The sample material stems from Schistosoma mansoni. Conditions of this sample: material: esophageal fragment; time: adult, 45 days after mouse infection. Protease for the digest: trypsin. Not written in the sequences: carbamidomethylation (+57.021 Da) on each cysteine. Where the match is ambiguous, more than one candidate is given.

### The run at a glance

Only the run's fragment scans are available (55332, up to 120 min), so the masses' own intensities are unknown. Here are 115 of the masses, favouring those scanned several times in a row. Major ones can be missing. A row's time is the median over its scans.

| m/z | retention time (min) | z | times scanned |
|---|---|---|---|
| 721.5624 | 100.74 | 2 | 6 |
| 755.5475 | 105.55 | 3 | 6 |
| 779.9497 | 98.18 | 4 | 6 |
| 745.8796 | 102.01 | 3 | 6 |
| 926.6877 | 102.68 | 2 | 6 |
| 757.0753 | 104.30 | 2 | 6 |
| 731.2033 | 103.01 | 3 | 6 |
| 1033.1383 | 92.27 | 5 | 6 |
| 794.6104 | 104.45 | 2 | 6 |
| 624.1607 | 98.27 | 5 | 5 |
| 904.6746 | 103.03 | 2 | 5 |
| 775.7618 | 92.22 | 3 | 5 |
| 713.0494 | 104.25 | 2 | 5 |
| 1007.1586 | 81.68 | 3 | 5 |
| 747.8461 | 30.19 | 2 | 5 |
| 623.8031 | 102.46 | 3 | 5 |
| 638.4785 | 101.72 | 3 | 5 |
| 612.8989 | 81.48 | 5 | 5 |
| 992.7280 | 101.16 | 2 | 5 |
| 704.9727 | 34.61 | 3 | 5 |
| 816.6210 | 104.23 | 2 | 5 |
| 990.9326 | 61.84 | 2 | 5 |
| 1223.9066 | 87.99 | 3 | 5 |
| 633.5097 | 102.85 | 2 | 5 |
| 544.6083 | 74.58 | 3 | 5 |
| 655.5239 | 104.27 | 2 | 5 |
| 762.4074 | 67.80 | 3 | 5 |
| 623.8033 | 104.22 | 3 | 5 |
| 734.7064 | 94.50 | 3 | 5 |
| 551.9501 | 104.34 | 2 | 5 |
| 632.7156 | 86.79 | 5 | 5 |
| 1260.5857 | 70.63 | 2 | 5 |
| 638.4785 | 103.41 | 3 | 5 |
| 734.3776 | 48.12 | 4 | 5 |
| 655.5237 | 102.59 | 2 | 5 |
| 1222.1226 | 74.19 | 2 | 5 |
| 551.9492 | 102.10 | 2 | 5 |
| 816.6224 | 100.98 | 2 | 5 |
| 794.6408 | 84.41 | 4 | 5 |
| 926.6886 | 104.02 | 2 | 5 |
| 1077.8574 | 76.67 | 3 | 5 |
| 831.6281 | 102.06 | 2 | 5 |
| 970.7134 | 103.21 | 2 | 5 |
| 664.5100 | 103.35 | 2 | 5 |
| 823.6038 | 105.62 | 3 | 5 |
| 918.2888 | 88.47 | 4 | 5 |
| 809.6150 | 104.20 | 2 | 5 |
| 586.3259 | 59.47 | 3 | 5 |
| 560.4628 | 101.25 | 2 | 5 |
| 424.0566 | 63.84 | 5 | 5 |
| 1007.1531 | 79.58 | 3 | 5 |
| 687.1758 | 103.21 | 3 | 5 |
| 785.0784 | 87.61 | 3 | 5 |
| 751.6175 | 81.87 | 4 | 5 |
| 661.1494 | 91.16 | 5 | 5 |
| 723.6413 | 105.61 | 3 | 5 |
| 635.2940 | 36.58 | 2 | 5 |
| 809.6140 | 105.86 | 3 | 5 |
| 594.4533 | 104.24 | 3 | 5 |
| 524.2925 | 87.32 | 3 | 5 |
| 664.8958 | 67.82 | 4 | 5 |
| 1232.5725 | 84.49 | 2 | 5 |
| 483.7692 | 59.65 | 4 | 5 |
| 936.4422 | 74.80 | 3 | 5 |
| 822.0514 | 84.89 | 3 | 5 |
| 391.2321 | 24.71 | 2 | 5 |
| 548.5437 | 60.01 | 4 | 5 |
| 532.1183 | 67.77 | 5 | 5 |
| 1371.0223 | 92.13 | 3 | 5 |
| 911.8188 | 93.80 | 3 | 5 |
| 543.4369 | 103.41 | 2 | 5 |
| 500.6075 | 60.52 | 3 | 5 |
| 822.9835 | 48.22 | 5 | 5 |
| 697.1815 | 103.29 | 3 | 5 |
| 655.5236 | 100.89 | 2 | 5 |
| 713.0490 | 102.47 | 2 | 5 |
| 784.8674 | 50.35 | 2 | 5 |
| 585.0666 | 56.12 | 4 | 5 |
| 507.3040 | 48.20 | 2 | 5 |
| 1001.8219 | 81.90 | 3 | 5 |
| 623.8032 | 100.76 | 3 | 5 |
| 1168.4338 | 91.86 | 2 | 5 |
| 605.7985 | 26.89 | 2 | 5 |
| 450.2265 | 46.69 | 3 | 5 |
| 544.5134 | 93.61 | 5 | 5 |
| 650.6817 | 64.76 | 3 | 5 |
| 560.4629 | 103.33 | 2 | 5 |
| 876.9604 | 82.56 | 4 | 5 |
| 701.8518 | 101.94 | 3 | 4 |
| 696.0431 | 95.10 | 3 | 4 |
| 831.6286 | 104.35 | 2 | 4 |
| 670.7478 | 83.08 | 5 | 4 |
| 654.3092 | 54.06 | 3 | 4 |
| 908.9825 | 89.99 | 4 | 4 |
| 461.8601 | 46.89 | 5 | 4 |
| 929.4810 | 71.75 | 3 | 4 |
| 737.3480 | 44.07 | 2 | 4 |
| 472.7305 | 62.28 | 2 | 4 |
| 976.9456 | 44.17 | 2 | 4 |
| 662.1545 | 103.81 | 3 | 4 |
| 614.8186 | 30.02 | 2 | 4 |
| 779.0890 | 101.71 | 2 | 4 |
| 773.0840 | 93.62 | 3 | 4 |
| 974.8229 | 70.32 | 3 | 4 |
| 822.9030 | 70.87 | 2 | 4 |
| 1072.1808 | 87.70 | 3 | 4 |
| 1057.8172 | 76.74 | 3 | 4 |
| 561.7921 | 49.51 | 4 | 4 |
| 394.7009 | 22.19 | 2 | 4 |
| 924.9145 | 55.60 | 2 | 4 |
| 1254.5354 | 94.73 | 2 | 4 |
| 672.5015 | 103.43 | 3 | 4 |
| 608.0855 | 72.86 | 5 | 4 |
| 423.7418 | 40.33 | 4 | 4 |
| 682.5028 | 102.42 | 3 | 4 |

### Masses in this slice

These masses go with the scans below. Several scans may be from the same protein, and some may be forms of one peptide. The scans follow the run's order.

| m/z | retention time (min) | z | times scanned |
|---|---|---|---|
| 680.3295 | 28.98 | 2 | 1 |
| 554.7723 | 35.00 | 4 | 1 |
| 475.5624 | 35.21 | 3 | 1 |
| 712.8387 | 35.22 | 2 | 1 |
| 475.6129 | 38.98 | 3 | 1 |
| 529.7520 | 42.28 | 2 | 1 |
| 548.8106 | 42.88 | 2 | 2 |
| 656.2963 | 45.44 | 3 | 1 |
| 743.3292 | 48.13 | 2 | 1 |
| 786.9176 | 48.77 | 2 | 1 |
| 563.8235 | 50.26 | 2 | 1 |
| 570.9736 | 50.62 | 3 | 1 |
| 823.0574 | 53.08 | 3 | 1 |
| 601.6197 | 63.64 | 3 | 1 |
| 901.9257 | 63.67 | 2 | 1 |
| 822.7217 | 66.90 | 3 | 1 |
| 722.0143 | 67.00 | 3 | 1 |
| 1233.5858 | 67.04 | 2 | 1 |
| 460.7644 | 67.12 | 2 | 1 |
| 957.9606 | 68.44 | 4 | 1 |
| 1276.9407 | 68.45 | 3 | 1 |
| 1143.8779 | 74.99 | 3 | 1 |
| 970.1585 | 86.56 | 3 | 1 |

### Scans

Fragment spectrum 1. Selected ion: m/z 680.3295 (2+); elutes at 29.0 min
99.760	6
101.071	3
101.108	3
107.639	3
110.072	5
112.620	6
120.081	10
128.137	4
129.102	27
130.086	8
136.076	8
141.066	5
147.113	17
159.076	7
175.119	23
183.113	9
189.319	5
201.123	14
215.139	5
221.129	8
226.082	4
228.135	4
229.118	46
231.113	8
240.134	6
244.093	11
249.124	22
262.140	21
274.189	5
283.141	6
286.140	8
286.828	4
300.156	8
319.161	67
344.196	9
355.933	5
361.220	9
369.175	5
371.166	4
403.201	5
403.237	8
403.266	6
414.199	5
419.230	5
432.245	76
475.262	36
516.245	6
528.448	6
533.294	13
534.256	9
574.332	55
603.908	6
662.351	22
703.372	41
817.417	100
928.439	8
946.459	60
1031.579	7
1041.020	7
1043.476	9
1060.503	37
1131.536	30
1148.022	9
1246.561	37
Candidates:
  IDANENEVNSVR | 99%
From: Autophagy-related protein 16 domain-containing protein (A0A5K4FED0)
Peak assignments:
ion	m/z
y7	817.417
y8	946.459
y5	574.332
b2	229.118
y6	703.372
y11	1246.561
y9	1060.503
y4	475.262
y10	1131.536
y1	175.119
a2	201.123
int(NE)	244.093
y3-NH3	344.196
y3	361.220
y9-NH3	1043.476
y8-H2O	928.439
b3	300.156
y2	274.189
b4	414.199
int(NE-H2O)	226.082

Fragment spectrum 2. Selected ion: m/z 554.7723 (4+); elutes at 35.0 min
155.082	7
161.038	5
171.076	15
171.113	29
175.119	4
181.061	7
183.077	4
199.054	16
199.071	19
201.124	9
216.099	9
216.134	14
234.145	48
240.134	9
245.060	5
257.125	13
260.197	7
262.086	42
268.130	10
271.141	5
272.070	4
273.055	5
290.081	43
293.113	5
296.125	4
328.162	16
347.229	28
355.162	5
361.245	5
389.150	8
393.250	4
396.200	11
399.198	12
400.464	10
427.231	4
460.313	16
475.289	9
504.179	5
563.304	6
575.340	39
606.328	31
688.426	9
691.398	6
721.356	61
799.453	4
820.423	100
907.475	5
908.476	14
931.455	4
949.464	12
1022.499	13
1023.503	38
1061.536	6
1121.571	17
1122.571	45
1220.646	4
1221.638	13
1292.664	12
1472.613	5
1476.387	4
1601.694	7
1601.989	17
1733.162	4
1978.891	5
Candidates:
  NEKPGGGSNGEKEDELDILSK | 90%
From: Heterogeneous nuclear ribonucleoprotein l (Hnrnp l), putative (A0A3Q0KBW8)
Peak assignments:
ion	m/z
y2	234.145
y5	575.340
y3	347.229
y4	460.313
y2-H2O	216.134
y6	688.426
a2	216.099
y9	1061.536
b3-NH3	355.162
y7-H2O	799.453
Probable co-eluting peptide: CEVDMNTLK (2+), giving y2 260.197, b2 290.081, y3 361.245, b3 389.150, y4 475.289, b4 504.179, y5 606.328, y6 721.356, y7 820.423, y8 949.464

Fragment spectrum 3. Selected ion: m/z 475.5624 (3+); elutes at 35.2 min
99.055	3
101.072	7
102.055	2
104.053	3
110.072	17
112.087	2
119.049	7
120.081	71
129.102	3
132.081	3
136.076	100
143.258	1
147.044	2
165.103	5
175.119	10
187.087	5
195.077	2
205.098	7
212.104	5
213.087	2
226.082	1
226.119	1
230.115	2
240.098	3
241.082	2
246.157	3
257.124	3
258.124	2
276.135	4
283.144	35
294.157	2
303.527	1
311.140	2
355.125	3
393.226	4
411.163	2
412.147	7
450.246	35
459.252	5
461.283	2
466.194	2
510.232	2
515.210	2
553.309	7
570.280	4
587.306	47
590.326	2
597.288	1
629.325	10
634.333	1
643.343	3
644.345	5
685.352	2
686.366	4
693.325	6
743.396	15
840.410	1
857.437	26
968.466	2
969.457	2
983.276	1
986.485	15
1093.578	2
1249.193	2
Candidates:
  YFQENGVHGFAR | 99%
From: phosphoglucomutase (alpha-D-glucose-1,6-bisphosphate-dependent) (A0A5K4FE41)
Peak assignments:
ion	m/z
Y immonium	136.076
F immonium	120.081
y5	587.306
y4	450.246
a2	283.144
y8	857.437
H immonium	110.072
y7	743.396
y9	986.485
y1	175.119
Q immonium	101.072
int(GF)	205.098
y6	686.366
y3	393.226
y5-NH3	570.280
int(FQ)	276.135
y2	246.157
E immonium	102.055
b2	311.140
y9-NH3	969.457
y5++	294.157
R-NH3 immonium	112.087
y9-H2O	968.466
y8-NH3	840.410

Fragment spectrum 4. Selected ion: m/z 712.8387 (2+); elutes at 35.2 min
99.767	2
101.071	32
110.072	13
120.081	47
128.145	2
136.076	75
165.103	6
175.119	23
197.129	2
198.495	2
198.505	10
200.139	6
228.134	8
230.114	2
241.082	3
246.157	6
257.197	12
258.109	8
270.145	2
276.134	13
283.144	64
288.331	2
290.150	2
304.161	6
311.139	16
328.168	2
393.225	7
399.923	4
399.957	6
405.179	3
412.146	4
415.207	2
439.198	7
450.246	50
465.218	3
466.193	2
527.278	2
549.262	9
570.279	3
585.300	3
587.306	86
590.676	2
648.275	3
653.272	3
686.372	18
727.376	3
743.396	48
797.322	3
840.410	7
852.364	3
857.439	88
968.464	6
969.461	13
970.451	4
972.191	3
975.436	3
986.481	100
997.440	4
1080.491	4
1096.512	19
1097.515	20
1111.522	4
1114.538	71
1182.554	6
The same neutral mass as scan 3, at another charge and at about the same time. The peaks in common include that scan's y2, y3, y4, y5, y6, y7, y8 and y9.
Candidates:
  YFQENGVHGFAR | 99%
From: phosphoglucomutase (alpha-D-glucose-1,6-bisphosphate-dependent) (A0A5K4FE41)
Peak assignments:
ion	m/z
y9	986.481
y8	857.439
y5	587.306
Y immonium	136.076
y10	1114.538
a2	283.144
y4	450.246
y7	743.396
F immonium	120.081
Q immonium	101.071
y1	175.119
y10-NH3	1097.515
y6	686.372
b2	311.139
y9-NH3	969.461
int(FQ)	276.134
H immonium	110.072
y10-NH3++	549.262
int(QE)	258.109
y3	393.225
b3	439.198
y8-NH3	840.410
y2	246.157
y9-H2O	968.464
b8	975.436
y5-NH3	570.279
int(FQE)	405.179
int(QE-CO)	230.114

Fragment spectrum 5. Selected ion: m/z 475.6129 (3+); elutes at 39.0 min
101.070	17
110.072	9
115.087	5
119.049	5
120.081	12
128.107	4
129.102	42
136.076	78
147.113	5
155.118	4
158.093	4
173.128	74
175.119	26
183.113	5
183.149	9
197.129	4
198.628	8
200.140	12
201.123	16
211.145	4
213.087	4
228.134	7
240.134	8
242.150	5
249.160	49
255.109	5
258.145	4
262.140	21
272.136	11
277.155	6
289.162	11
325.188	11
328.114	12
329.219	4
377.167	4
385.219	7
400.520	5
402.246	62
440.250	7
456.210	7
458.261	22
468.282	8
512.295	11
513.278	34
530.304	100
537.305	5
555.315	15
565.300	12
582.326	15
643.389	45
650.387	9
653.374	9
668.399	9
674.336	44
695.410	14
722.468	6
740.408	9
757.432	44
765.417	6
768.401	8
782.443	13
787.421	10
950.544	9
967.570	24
Candidates:
  TVKEPLNIQLNR | 99%
From: phosphoglucomutase (alpha-D-glucose-1,6-bisphosphate-dependent) (A0A5K4FE41)
Peak assignments:
ion	m/z
y4	530.304
a2	173.128
y3	402.246
y5	643.389
y6	757.432
y4-NH3	513.278
y1	175.119
y8	967.570
b4	458.261
Q immonium	101.070
b2	201.123
b5	555.315
b7	782.443
int(LN-CO)	200.140
y2-NH3	272.136
y2	289.162
b9++	512.295
int(PLN)	325.188
y6-NH3	740.408
b6	668.399
y8-NH3	950.544
b6-H2O	650.387
int(PL-CO)	183.149
int(KEPL)	468.282
int(KE-H2O)	240.134
y3-NH3	385.219
b4-H2O	440.250
int(LN)	228.134
b7-NH3	765.417
b5-H2O	537.305
int(IQ)	242.150
b2-H2O	183.113
y1-NH3	158.093
b3	329.219
int(PL)	211.145
int(KE)	258.145

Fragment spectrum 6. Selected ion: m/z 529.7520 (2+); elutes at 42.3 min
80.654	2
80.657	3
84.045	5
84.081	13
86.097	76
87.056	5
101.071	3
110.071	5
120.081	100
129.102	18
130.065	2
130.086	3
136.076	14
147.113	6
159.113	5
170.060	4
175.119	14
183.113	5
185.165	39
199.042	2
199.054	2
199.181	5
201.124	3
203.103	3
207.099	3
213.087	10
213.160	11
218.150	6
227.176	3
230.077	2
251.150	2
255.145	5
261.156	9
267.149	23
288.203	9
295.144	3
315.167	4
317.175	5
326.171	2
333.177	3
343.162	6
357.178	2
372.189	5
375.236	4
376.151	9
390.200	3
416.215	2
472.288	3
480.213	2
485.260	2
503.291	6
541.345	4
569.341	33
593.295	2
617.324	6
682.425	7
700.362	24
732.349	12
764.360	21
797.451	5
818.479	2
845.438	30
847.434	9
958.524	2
Candidates:
  FFGNLM(ox)DAK | 99%
From: phosphoglucomutase (alpha-D-glucose-1,6-bisphosphate-dependent) (A0A5K4FE41)
Peak assignments:
ion	m/z
F immonium	120.081
L/I immonium	86.097
y7-CH4SO	700.362
a2	267.149
y7	764.360
y1-H2O	129.102
K-NH3 immonium	84.081
y8-CH4SO	847.434
int(LM(ox)D)	376.151
y1	147.113
y2	218.150
N immonium	87.056
y3-H2O	315.167
y1-NH3	130.086
b2	295.144
y3	333.177
y2-NH3	201.124
y4	480.213
y4-CH4SO	416.215
y5	593.295
Probable co-eluting peptide: VLLDNLENK (2+), giving b2 213.160, y2 261.156, y3 390.200, y5 617.324, y6 732.349, y7 845.438, y8 958.524

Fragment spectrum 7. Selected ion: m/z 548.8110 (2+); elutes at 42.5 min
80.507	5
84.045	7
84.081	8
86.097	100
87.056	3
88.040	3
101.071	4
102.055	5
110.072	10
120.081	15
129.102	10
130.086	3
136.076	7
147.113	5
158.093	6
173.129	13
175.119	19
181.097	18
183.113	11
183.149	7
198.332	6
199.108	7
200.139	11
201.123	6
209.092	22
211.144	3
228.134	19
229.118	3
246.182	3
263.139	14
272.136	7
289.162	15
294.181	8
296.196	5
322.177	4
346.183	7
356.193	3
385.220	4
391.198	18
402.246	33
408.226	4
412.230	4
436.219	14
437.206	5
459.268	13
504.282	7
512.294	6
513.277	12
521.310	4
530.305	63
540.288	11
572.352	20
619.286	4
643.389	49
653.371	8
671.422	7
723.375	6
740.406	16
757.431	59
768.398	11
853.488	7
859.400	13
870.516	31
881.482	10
Relative to scan 5, this peptide measures about 328.21 Da lighter. Shared peaks include scan 5's y1, y2, y3, y4, y5 and y6.
Candidates:
  EPLNIQLNR | 99%
From: phosphoglucomutase (alpha-D-glucose-1,6-bisphosphate-dependent) (A0A5K4FE41)
Peak assignments:
ion	m/z
L/I immonium	86.097
y4	530.305
y6	757.431
y5	643.389
y3	402.246
y7	870.516
b2-H2O	209.092
int(LN)	228.134
y1	175.119
y6-NH3	740.406
y2	289.162
b4-H2O	436.219
y4-NH3	513.277
int(LN-CO)	200.139
a2	199.108
y7-NH3	853.488
int(PL-CO)	183.149
y2-NH3	272.136
E-H2O immonium	84.045
y1-NH3	158.093
y4-H2O	512.294
b4-NH3	437.206
a1	102.055
b3-H2O	322.177
Q immonium	101.071
y3-NH3	385.220
N immonium	87.056
int(NIQ)	356.193
int(PL)	211.144

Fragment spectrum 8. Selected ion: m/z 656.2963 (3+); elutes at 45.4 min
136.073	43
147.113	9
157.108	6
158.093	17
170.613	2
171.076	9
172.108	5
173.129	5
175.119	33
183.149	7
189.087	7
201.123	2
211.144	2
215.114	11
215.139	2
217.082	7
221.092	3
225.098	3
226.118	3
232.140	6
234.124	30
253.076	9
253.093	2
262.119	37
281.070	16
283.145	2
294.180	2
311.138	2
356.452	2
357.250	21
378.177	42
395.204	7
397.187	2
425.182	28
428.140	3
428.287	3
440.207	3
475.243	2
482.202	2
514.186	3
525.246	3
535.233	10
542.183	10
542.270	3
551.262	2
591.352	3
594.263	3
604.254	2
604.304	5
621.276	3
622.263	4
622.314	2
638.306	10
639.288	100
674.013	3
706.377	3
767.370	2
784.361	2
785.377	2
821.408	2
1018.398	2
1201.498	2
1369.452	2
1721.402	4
Candidates:
  TDSIDHSFDQDDYAPIK | 99%
From: Putative vesicular acetylcholine transporter (G4VPT0)
Peak assignments:
ion	m/z
Y immonium	136.073
y3	357.250
y1	147.113
b2	217.082
a2	189.087
y4	428.287
y5	591.352
y6	706.377
y7	821.408
y3-NH3++	170.613

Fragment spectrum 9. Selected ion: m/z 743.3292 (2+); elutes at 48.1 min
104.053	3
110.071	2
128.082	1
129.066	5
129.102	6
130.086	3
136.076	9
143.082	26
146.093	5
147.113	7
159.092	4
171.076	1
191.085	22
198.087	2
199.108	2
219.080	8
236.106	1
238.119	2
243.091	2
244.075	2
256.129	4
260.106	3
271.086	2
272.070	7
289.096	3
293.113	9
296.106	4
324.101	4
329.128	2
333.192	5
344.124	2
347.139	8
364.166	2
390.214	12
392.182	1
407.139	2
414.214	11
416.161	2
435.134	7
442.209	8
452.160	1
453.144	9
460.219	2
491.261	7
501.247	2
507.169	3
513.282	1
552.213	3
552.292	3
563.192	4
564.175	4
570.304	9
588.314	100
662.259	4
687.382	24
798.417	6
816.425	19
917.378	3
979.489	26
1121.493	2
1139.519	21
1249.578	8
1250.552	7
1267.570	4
Candidates:
  SMQCYEVPTGWK | 99%
From: phosphoglucomutase (alpha-D-glucose-1,6-bisphosphate-dependent) (A0A5K4FE41)
Peak assignments:
ion	m/z
y5	588.314
y8	979.489
y6	687.382
a2	191.085
y9	1139.519
y7	816.425
y3	390.214
int(CYE)	453.144
y5-H2O	570.304
Y immonium	136.076
int(YE)	293.113
y10-H2O	1249.578
b2	219.080
int(PTGW)	442.209
b3	347.139
y10-NH3	1250.552
int(CYE-H2O)	435.134
y1	147.113
y4	491.261
y1-H2O	129.102
y7-H2O	798.417
y2	333.192
W immonium	159.092
int(PTG)	256.129
y10	1267.570
int(CY-CO)	296.106
int(CY)	324.101
y1-NH3	130.086
M immonium	104.053
int(QC)	289.096
b4	507.169
int(MQ)	260.106
int(CYEV)	552.213
int(PT)	199.108
int(PTG-H2O)	238.119
b3-H2O	329.128
int(YEV)	392.182
int(QCY)	452.160

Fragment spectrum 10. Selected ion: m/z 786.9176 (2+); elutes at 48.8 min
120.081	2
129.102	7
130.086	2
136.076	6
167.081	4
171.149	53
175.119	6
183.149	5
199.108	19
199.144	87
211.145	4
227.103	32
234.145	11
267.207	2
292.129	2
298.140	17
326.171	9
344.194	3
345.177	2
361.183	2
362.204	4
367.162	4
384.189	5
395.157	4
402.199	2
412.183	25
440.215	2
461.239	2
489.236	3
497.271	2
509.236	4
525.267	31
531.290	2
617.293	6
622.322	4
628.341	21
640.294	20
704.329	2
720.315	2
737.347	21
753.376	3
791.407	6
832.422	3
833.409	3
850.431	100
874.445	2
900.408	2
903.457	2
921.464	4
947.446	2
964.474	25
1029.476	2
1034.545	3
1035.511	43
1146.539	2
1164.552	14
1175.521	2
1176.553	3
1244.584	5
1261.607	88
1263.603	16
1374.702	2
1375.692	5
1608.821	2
Candidates: unassigned
Several fragments fit a peptide of similar m/z: KDLYSNTVLSGGSTM(ox)YPGIADR (3+), giving y1 175.119, y3 361.183, y5 531.290, y6 628.341, y7 791.407, b8 921.464, b9 1034.545

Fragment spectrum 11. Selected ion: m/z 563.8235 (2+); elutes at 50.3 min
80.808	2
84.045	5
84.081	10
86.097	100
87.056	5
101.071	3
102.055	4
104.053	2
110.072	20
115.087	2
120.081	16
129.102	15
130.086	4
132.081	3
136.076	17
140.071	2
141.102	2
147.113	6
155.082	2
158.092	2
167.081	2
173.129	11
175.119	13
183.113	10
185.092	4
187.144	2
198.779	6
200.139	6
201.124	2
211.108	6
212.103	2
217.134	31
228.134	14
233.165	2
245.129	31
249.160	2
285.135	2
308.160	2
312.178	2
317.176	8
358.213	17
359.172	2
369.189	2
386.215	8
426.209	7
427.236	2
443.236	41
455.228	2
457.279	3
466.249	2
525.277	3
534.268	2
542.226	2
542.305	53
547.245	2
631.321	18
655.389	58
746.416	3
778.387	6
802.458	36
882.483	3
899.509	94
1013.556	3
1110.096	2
Candidates:
  INPFLVGPNR | 99%
From: Heterogeneous nuclear ribonucleoprotein l (Hnrnp l), putative (A0A3Q0KBW8)
Peak assignments:
ion	m/z
L/I immonium	86.097
y8	899.509
y6	655.389
y5	542.305
y4	443.236
y7	802.458
int(PF-CO)	217.134
int(PF)	245.129
int(PFL)	358.213
F immonium	120.081
b2	228.134
y1	175.119
y3	386.215
y4-NH3	426.209
a2	200.139
b2-NH3	211.108
N immonium	87.056
y9	1013.556
y8-NH3	882.483
y5-NH3	525.277
int(PFLV)	457.279
b3-NH3	308.160
int(GP)	155.082
y1-NH3	158.092
int(NP)	212.103
y3-NH3	369.189
b4-NH3	455.228
int(NPF)	359.172

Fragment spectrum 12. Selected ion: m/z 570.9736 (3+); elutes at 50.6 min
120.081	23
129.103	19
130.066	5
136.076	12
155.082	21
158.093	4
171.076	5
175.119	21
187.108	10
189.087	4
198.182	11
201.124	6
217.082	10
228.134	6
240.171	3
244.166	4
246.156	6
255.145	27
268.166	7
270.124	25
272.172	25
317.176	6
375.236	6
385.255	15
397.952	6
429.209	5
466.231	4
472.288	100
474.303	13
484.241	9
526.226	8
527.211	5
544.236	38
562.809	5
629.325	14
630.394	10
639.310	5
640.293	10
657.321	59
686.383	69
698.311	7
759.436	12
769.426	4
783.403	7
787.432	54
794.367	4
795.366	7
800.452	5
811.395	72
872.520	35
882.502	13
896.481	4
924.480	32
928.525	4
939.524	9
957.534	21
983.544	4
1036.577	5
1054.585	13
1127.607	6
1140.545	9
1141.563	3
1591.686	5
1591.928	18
Candidates:
  KGENDIPGLTDVSIPR | 99%
From: 40S ribosomal protein S6 (G4LXT2)
Peak assignments:
ion	m/z
y4	472.288
b8	811.395
y6	686.383
b6	657.321
y7	787.432
b5	544.236
b9	924.480
y2-NH3	255.145
y2	272.172
int(PG)	155.082
y9	957.534
y1	175.119
y3	385.255
a6	629.325
y10	1054.585
y8-H2O	882.502
int(TD)	217.082
b6-NH3	640.293
int(VS)	187.108
int(PGLTD)	484.241
y9-H2O	939.524
b11	1140.545
b5-H2O	526.226
int(IPG)	268.166
a8	783.403
y4-NH3++	228.134
int(SI)	201.124
b5-NH3	527.211
b4	429.209
y10-H2O	1036.577
b6-H2O	639.310
int(TD-CO)	189.087
a9	896.481
y7-H2O	769.426
b8-NH3	794.367
y1-NH3	158.093

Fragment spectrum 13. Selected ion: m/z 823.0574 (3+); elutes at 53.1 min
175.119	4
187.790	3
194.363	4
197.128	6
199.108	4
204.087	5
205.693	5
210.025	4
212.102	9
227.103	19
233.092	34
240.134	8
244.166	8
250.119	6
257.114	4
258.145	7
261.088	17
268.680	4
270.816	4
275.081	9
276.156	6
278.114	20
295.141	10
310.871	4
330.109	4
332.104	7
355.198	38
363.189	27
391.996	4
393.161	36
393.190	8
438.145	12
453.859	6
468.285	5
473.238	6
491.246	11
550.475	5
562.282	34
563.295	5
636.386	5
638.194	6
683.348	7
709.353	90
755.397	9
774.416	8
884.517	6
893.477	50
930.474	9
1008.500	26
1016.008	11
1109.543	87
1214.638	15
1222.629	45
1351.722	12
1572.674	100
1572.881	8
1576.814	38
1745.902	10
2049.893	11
Candidates:
  YNCGNGGPAPEKLTDAIFAQSEK | 99%
From: phosphoglucomutase (alpha-D-glucose-1,6-bisphosphate-dependent) (A0A5K4FE41)
Peak assignments:
ion	m/z
y6	709.353
y10	1109.543
y8	893.477
y11	1222.629
y14	1576.814
int(PEK)	355.198
y5	562.282
y3	363.189
y9	1008.500
b2	278.114
int(PE)	227.103
b2-NH3	261.088
b3	438.145
y4	491.246
int(NC)	275.081
int(GGP)	212.102
y2-H2O	258.145
int(NCG)	332.104
y2	276.156
a2	250.119
y4-H2O	473.238
int(PEKL)	468.285
int(PE-CO)	199.108

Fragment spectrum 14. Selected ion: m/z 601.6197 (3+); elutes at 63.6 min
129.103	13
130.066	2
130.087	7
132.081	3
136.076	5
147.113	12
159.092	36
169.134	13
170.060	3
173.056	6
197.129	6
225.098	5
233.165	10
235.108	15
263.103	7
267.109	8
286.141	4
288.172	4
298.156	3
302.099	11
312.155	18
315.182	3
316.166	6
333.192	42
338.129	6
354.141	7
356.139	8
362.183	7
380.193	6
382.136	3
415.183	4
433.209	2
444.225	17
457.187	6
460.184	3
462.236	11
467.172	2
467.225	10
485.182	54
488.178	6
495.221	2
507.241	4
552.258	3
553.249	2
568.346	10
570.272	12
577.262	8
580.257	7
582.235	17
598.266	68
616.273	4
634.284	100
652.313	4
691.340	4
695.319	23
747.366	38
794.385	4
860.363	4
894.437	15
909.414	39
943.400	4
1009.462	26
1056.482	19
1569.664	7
Candidates:
  MSHELPVDFLGDEWK | 99%
From: 40S ribosomal protein S6 (G4LXT2)
Peak assignments:
ion	m/z
y5	634.284
b5	598.266
b4	485.182
y2	333.192
b8	909.414
y6	747.366
W immonium	159.092
y8	1009.462
b6	695.319
b9	1056.482
int(PVD)	312.155
y3-H2O	444.225
y7	894.437
int(DF-CO)	235.108
y1-H2O	129.103
int(PV-CO)	169.134
a5	570.272
y1	147.113
y3	462.236
int(GDE)	302.099
int(SHEL)	467.225
b3	356.139
y4	577.262
int(HE)	267.109
y1-NH3	130.087
int(DF)	263.103
int(SHE)	354.141
b5-H2O	580.257
int(HEL-H2O)	362.183
int(PV)	197.129
int(GD)	173.056
b3-H2O	338.129
y2-NH3	316.166
int(HEL)	380.193
a4	457.187
int(GDEW)	488.178
int(SH)	225.098
b7	794.385
int(LGD)	286.141
int(LGDE)	415.183
y5-H2O	616.273
y2-H2O	315.182
int(DFLG)	433.209
b4-H2O	467.172

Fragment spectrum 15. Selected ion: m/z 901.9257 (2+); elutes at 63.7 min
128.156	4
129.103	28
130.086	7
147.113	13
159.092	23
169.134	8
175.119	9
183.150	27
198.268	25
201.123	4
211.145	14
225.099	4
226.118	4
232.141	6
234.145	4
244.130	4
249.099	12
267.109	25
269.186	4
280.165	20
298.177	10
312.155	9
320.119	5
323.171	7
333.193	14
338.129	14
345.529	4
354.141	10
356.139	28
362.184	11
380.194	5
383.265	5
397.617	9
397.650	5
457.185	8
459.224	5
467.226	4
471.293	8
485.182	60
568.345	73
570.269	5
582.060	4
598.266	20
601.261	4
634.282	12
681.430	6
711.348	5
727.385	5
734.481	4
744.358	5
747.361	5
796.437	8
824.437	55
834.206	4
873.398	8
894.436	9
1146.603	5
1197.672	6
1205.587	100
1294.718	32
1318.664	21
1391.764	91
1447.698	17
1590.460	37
The same neutral mass as scan 14, at another charge and at about the same time. The peaks in common include scan 14's b3, b4, b5, y1, y2, y5, y6 and y7.
Candidates:
  MSHELPVDFLGDEWK | 99%
From: 40S ribosomal protein S6 (G4LXT2)
Peak assignments:
ion	m/z
y10	1205.587
b4	485.182
b3	356.139
y1-H2O	129.103
W immonium	159.092
y11	1318.664
b5	598.266
y12	1447.698
y2	333.193
b3-H2O	338.129
y1	147.113
y5	634.282
int(HEL-H2O)	362.184
int(SHE)	354.141
y7	894.436
int(PVD)	312.155
a4	457.185
y1-NH3	130.086
y6	747.361
int(PVDF)	459.224
a5	570.269
int(HEL)	380.194
int(SHEL)	467.226

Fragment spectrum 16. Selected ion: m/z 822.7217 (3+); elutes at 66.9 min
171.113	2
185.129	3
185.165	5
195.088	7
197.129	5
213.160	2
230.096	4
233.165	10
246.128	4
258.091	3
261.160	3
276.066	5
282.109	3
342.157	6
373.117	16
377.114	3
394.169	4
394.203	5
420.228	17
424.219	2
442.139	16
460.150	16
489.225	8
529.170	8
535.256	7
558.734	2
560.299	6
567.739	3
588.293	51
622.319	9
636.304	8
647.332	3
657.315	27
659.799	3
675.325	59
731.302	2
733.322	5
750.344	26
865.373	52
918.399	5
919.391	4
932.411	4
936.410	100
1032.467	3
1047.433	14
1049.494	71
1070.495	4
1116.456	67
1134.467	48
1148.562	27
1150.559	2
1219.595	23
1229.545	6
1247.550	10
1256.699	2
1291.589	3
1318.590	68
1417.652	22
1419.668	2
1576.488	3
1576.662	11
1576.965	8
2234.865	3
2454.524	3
Candidates:
  HGFFVSPCDSLAVIADNTDCIK | 99%
From: phosphoglucomutase (alpha-D-glucose-1,6-bisphosphate-dependent) (A0A5K4FE41)
Peak assignments:
ion	m/z
y8	936.410
y9	1049.494
b12	1318.590
b10-H2O	1116.456
b6	675.325
y7	865.373
b5	588.293
b10	1134.467
y10	1148.562
b6-H2O	657.315
y6	750.344
y11	1219.595
b13	1417.652
y3	420.228
int(PCD)	373.117
int(SPCD)	460.150
b9	1047.433
b11	1247.550
y5	636.304
b4	489.225
y4	535.256
b2	195.088
b11-H2O	1229.545
b3	342.157
a5	560.299
y8-H2O	918.399
y6-NH3	733.322
int(VI-CO)	185.165
int(CD)	276.066
b8	932.411
y8-NH3	919.391
int(PC-CO)	230.096
int(PC)	258.091
b12++	659.799
b10++	567.739
y9-NH3	1032.467
int(TDC)	377.114
int(LA)	185.129
a6	647.332
int(AV)	171.113
b10-H2O++	558.734
int(VI)	213.160

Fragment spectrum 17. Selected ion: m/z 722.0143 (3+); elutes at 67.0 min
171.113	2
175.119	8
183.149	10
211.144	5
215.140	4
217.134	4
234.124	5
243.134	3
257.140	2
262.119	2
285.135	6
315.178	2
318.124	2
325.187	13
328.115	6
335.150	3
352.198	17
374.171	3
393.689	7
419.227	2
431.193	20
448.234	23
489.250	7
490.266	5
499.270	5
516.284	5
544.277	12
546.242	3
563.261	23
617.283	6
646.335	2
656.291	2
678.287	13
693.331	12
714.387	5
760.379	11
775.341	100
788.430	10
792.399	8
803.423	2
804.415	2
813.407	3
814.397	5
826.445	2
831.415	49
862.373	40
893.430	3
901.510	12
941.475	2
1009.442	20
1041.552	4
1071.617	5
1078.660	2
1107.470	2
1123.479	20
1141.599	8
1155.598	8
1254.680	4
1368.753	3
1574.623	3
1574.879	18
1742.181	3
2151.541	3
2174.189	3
Candidates:
  TLHFFNAPLNFSPDDICR | 99%
From: Heterogeneous nuclear ribonucleoprotein l (Hnrnp l), putative (A0A3Q0KBW8)
Peak assignments:
ion	m/z
y6	775.341
b7	831.415
y7	862.373
y4	563.261
y3	448.234
y8	1009.442
y9	1123.479
b3	352.198
y5	678.287
int(PLN)	325.187
b6	760.379
int(PL-CO)	183.149
y1	175.119
b10	1155.598
int(HF)	285.135
int(PDD)	328.115
b4	499.270
int(PL)	211.144
int(FN-CO)	234.124
b2	215.140
b9	1041.552
b7-H2O	813.407
y2	335.150
int(HFFN)	546.242
int(FN)	262.119
y2-NH3	318.124
b5	646.335
a7	803.423
int(HF-CO)	257.140

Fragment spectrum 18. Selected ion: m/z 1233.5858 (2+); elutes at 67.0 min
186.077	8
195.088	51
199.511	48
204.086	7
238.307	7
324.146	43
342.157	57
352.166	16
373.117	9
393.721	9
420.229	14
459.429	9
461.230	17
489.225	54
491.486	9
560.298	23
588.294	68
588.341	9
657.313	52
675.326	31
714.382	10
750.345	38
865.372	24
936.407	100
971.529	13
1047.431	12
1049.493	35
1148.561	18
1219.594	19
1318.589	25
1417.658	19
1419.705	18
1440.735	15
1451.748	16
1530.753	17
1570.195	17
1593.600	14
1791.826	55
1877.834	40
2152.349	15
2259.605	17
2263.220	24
Same neutral mass as scan 16, at another charge and at about the same time. Recurring here: that scan's b13, y3, y6, y7, y8, y9, y10 and y11.
Candidates:
  HGFFVSPCDSLAVIADNTDCIK | 90%
From: phosphoglucomutase (alpha-D-glucose-1,6-bisphosphate-dependent) (A0A5K4FE41)
Peak assignments:
ion	m/z
y8	936.407
b5	588.294
b3	342.157
y16	1791.826
b4	489.225
b6-H2O	657.313
b2	195.088
b3-H2O	324.146
y6	750.345
y9	1049.493
b6	675.326
b12	1318.589
y7	865.372
a5	560.298
y11	1219.594
b13	1417.658
y13	1419.705
y10	1148.561
b14	1530.753
a4	461.230
int(GFF)	352.166
y3	420.229
b9	1047.431
int(PCD)	373.117

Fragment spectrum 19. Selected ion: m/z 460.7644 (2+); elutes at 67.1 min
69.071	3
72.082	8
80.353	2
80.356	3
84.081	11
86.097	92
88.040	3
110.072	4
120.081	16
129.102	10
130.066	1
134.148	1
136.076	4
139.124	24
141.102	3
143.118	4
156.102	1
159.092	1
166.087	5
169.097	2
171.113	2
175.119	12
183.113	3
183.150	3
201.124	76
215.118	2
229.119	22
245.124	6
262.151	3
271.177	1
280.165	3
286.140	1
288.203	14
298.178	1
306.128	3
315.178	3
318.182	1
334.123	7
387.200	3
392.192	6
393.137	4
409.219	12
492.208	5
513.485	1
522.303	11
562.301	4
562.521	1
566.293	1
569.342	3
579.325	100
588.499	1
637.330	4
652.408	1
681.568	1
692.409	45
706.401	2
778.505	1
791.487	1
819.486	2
Candidates:
  DLIGLFSR | 99%
From: Heterogeneous nuclear ribonucleoprotein l (Hnrnp l), putative (A0A3Q0KBW8)
Peak assignments:
ion	m/z
y5	579.325
L/I immonium	86.097
a2	201.124
y6	692.409
b2	229.119
F immonium	120.081
y1	175.119
y3	409.219
y4	522.303
y3-NH3	392.192
y2-NH3	245.124
y5-NH3	562.301
int(IG-CO)	143.118
y2	262.151
a1	88.040
int(IG)	171.113
int(GLF)	318.182

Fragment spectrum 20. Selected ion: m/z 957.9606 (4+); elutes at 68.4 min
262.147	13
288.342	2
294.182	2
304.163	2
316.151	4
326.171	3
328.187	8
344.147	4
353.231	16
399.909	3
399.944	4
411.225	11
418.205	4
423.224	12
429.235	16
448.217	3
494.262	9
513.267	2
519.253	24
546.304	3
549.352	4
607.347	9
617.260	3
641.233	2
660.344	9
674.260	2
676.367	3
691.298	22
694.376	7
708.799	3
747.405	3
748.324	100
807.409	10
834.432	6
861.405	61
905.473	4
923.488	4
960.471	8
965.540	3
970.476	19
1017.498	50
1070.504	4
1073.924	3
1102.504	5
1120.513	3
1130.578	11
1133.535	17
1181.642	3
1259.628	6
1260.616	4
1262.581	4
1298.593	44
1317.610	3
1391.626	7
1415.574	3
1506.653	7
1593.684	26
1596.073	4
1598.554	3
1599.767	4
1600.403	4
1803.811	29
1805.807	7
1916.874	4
Candidates:
  LDVTPPVEALSASAFGNNNQPLSDEEYYFNKNER | 90%
From: Myeloid-derived growth factor (A0A5K4F7H2)
Peak assignments:
ion	m/z
y14	1803.811
y12	1593.684
y7	970.476
y8	1133.535
b4	429.235
int(PPVE)	423.224
b4-H2O	411.225
y6	807.409
int(PPVEAL)	607.347
y5	660.344
int(PPVEA)	494.262
b3	328.187
y11	1506.653
y10	1391.626
y9	1262.581
int(DVT)	316.151
y3	418.205
y4	546.304
int(PVE)	326.171
y2	304.163
int(PPV)	294.182

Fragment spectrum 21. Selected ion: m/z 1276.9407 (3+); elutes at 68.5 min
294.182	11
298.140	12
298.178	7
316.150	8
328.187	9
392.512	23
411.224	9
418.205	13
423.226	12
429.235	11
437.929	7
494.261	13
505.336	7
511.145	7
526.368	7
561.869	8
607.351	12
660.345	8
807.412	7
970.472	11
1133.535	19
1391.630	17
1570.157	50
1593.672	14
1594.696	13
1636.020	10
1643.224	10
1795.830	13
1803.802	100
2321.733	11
The same neutral mass as scan 20, in a different charge state and at about the same time. The peaks in common include that scan's y3, y5, y6, y7, y8, y10, y12 and y14.
Candidates:
  LDVTPPVEALSASAFGNNNQPLSDEEYYFNKNER | 90%
From: Myeloid-derived growth factor (A0A5K4F7H2)
Peak assignments:
ion	m/z
y14	1803.802
y8	1133.535
y10	1391.630
y12	1593.672
int(PPVEA)	494.261
y3	418.205
int(DVT-H2O)	298.140
int(PPVE)	423.226
int(PPV)	294.182
y7	970.472
b4	429.235
b3	328.187
b4-H2O	411.224
y5	660.345
int(DVT)	316.150
y6	807.412
int(VTP)	298.178

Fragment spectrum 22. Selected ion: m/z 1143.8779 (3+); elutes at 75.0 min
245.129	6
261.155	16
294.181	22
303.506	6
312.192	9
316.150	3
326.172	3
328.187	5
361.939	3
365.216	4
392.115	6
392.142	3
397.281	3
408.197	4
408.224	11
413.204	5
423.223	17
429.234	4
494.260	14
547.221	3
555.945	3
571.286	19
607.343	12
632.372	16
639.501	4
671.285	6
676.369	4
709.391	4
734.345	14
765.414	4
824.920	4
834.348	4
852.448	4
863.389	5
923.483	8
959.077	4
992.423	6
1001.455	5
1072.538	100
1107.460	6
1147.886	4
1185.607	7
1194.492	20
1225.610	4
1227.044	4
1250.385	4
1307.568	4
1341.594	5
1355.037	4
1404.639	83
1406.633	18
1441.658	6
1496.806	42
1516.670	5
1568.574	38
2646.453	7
Compared with scan 21, this peptide measures about 399.19 Da lighter. Shared peaks include scan 21's b3 and b4. Moved by the same mass: scan 21's y5 to 261.155 (y2 here), y6 to 408.224 (y3 here), y7 to 571.286 (y4 here), y8 to 734.345 (y5 here), y10 to 992.423 (y7 here).
Candidates:
  LDVTPPVEALSASAFGNNNQPLSDEEYYFNK | 90%
From: Myeloid-derived growth factor (A0A5K4F7H2)
Peak assignments:
ion	m/z
y11	1404.639
int(PPV)	294.181
y9	1194.492
y4	571.286
int(PPVE)	423.223
y2	261.155
y5	734.345
int(PPVEA)	494.260
int(PPVEAL)	607.343
y3	408.224
y8	1107.460
int(PLSDEE)	671.285
y7	992.423
b3	328.187
int(DVTP)	413.204
y6	863.389
b4	429.234
y10	1307.568
int(PVE)	326.172
int(DVT)	316.150

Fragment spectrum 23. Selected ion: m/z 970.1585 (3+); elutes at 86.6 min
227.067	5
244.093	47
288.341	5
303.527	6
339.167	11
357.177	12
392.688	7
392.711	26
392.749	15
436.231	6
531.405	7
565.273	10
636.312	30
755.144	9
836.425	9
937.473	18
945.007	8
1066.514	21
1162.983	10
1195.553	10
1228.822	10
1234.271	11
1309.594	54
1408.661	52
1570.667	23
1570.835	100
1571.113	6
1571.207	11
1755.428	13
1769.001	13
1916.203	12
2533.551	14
Candidates:
  DQIYSLELPLNTLVNEETTVAEFNR | 90%
From: PIH1 domain-containing protein 1 (A0A3Q0KCV9)
Peak assignments:
ion	m/z
y11	1309.594
y12	1408.661
b2	244.093
y5	636.312
y9	1066.514
y8	937.473
b3	357.177
b3-H2O	339.167
y10	1195.553
y4	565.273
y7	836.425
y3	436.231
b2-NH3	227.067

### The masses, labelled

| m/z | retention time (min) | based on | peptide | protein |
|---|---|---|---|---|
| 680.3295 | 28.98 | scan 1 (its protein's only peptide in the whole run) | IDANENEVNSVR | Autophagy-related protein 16 domain-containing protein (A0A5K4FED0) (rests on one peptide) |
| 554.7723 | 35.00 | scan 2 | NEKPGGGSNGEKEDELDILSK | Heterogeneous nuclear ribonucleoprotein l (Hnrnp l), putative (A0A3Q0KBW8) |
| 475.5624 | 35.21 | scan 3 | YFQENGVHGFAR | phosphoglucomutase (alpha-D-glucose-1,6-bisphosphate-dependent) (A0A5K4FE41) |
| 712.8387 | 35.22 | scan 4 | YFQENGVHGFAR | phosphoglucomutase (alpha-D-glucose-1,6-bisphosphate-dependent) (A0A5K4FE41) |
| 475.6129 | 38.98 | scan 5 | TVKEPLNIQLNR | phosphoglucomutase (alpha-D-glucose-1,6-bisphosphate-dependent) (A0A5K4FE41) |
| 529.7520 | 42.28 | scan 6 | FFGNLM(ox)DAK | phosphoglucomutase (alpha-D-glucose-1,6-bisphosphate-dependent) (A0A5K4FE41) |
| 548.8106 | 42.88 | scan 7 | EPLNIQLNR | phosphoglucomutase (alpha-D-glucose-1,6-bisphosphate-dependent) (A0A5K4FE41) |
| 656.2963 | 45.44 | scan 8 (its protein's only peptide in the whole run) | TDSIDHSFDQDDYAPIK | Putative vesicular acetylcholine transporter (G4VPT0) (rests on one peptide) |
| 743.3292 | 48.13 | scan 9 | SMQCYEVPTGWK | phosphoglucomutase (alpha-D-glucose-1,6-bisphosphate-dependent) (A0A5K4FE41) |
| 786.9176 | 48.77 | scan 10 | unknown | - |
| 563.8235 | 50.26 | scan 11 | INPFLVGPNR | Heterogeneous nuclear ribonucleoprotein l (Hnrnp l), putative (A0A3Q0KBW8) |
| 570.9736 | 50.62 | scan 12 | KGENDIPGLTDVSIPR | 40S ribosomal protein S6 (G4LXT2) |
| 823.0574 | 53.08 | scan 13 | YNCGNGGPAPEKLTDAIFAQSEK | phosphoglucomutase (alpha-D-glucose-1,6-bisphosphate-dependent) (A0A5K4FE41) |
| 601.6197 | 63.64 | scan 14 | MSHELPVDFLGDEWK | 40S ribosomal protein S6 (G4LXT2) |
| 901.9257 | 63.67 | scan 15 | MSHELPVDFLGDEWK | 40S ribosomal protein S6 (G4LXT2) |
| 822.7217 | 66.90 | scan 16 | HGFFVSPCDSLAVIADNTDCIK | phosphoglucomutase (alpha-D-glucose-1,6-bisphosphate-dependent) (A0A5K4FE41) |
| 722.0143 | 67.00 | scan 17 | TLHFFNAPLNFSPDDICR | Heterogeneous nuclear ribonucleoprotein l (Hnrnp l), putative (A0A3Q0KBW8) |
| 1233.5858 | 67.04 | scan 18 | HGFFVSPCDSLAVIADNTDCIK | phosphoglucomutase (alpha-D-glucose-1,6-bisphosphate-dependent) (A0A5K4FE41) |
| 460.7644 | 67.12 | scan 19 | DLIGLFSR | Heterogeneous nuclear ribonucleoprotein l (Hnrnp l), putative (A0A3Q0KBW8) |
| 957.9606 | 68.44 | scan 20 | LDVTPPVEALSASAFGNNNQPLSDEEYYFNKNER | Myeloid-derived growth factor (A0A5K4F7H2) |
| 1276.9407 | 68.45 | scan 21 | LDVTPPVEALSASAFGNNNQPLSDEEYYFNKNER | Myeloid-derived growth factor (A0A5K4F7H2) |
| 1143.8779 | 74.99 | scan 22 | LDVTPPVEALSASAFGNNNQPLSDEEYYFNK | Myeloid-derived growth factor (A0A5K4F7H2) |
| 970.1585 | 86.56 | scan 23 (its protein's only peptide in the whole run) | DQIYSLELPLNTLVNEETTVAEFNR | PIH1 domain-containing protein 1 (A0A3Q0KCV9) (rests on one peptide) |

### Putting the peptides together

- Scans 2, 11, 17 and 19: 4 peptides of Heterogeneous nuclear ribonucleoprotein l (Hnrnp l), putative (A0A3Q0KBW8). These scans cover residues 62-69, 104-113, 527-544 and 645-665 of its 710 residues.
- Scans 3, 4, 5, 6, 7, 9, 13, 16 and 18: 7 peptides of phosphoglucomutase (alpha-D-glucose-1,6-bisphosphate-dependent) (A0A5K4FE41). These scans cover residues 331-353, 359-370, 504-537 and 553-573 of its 772 residues.
- Scans 12, 14 and 15: 2 peptides of 40S ribosomal protein S6 (G4LXT2). These scans cover residues 32-46 and 116-131 of its 248 residues.
- Scans 20, 21 and 22: 2 peptides of Myeloid-derived growth factor (A0A5K4F7H2). These scans cover residues 94-127 of its 156 residues.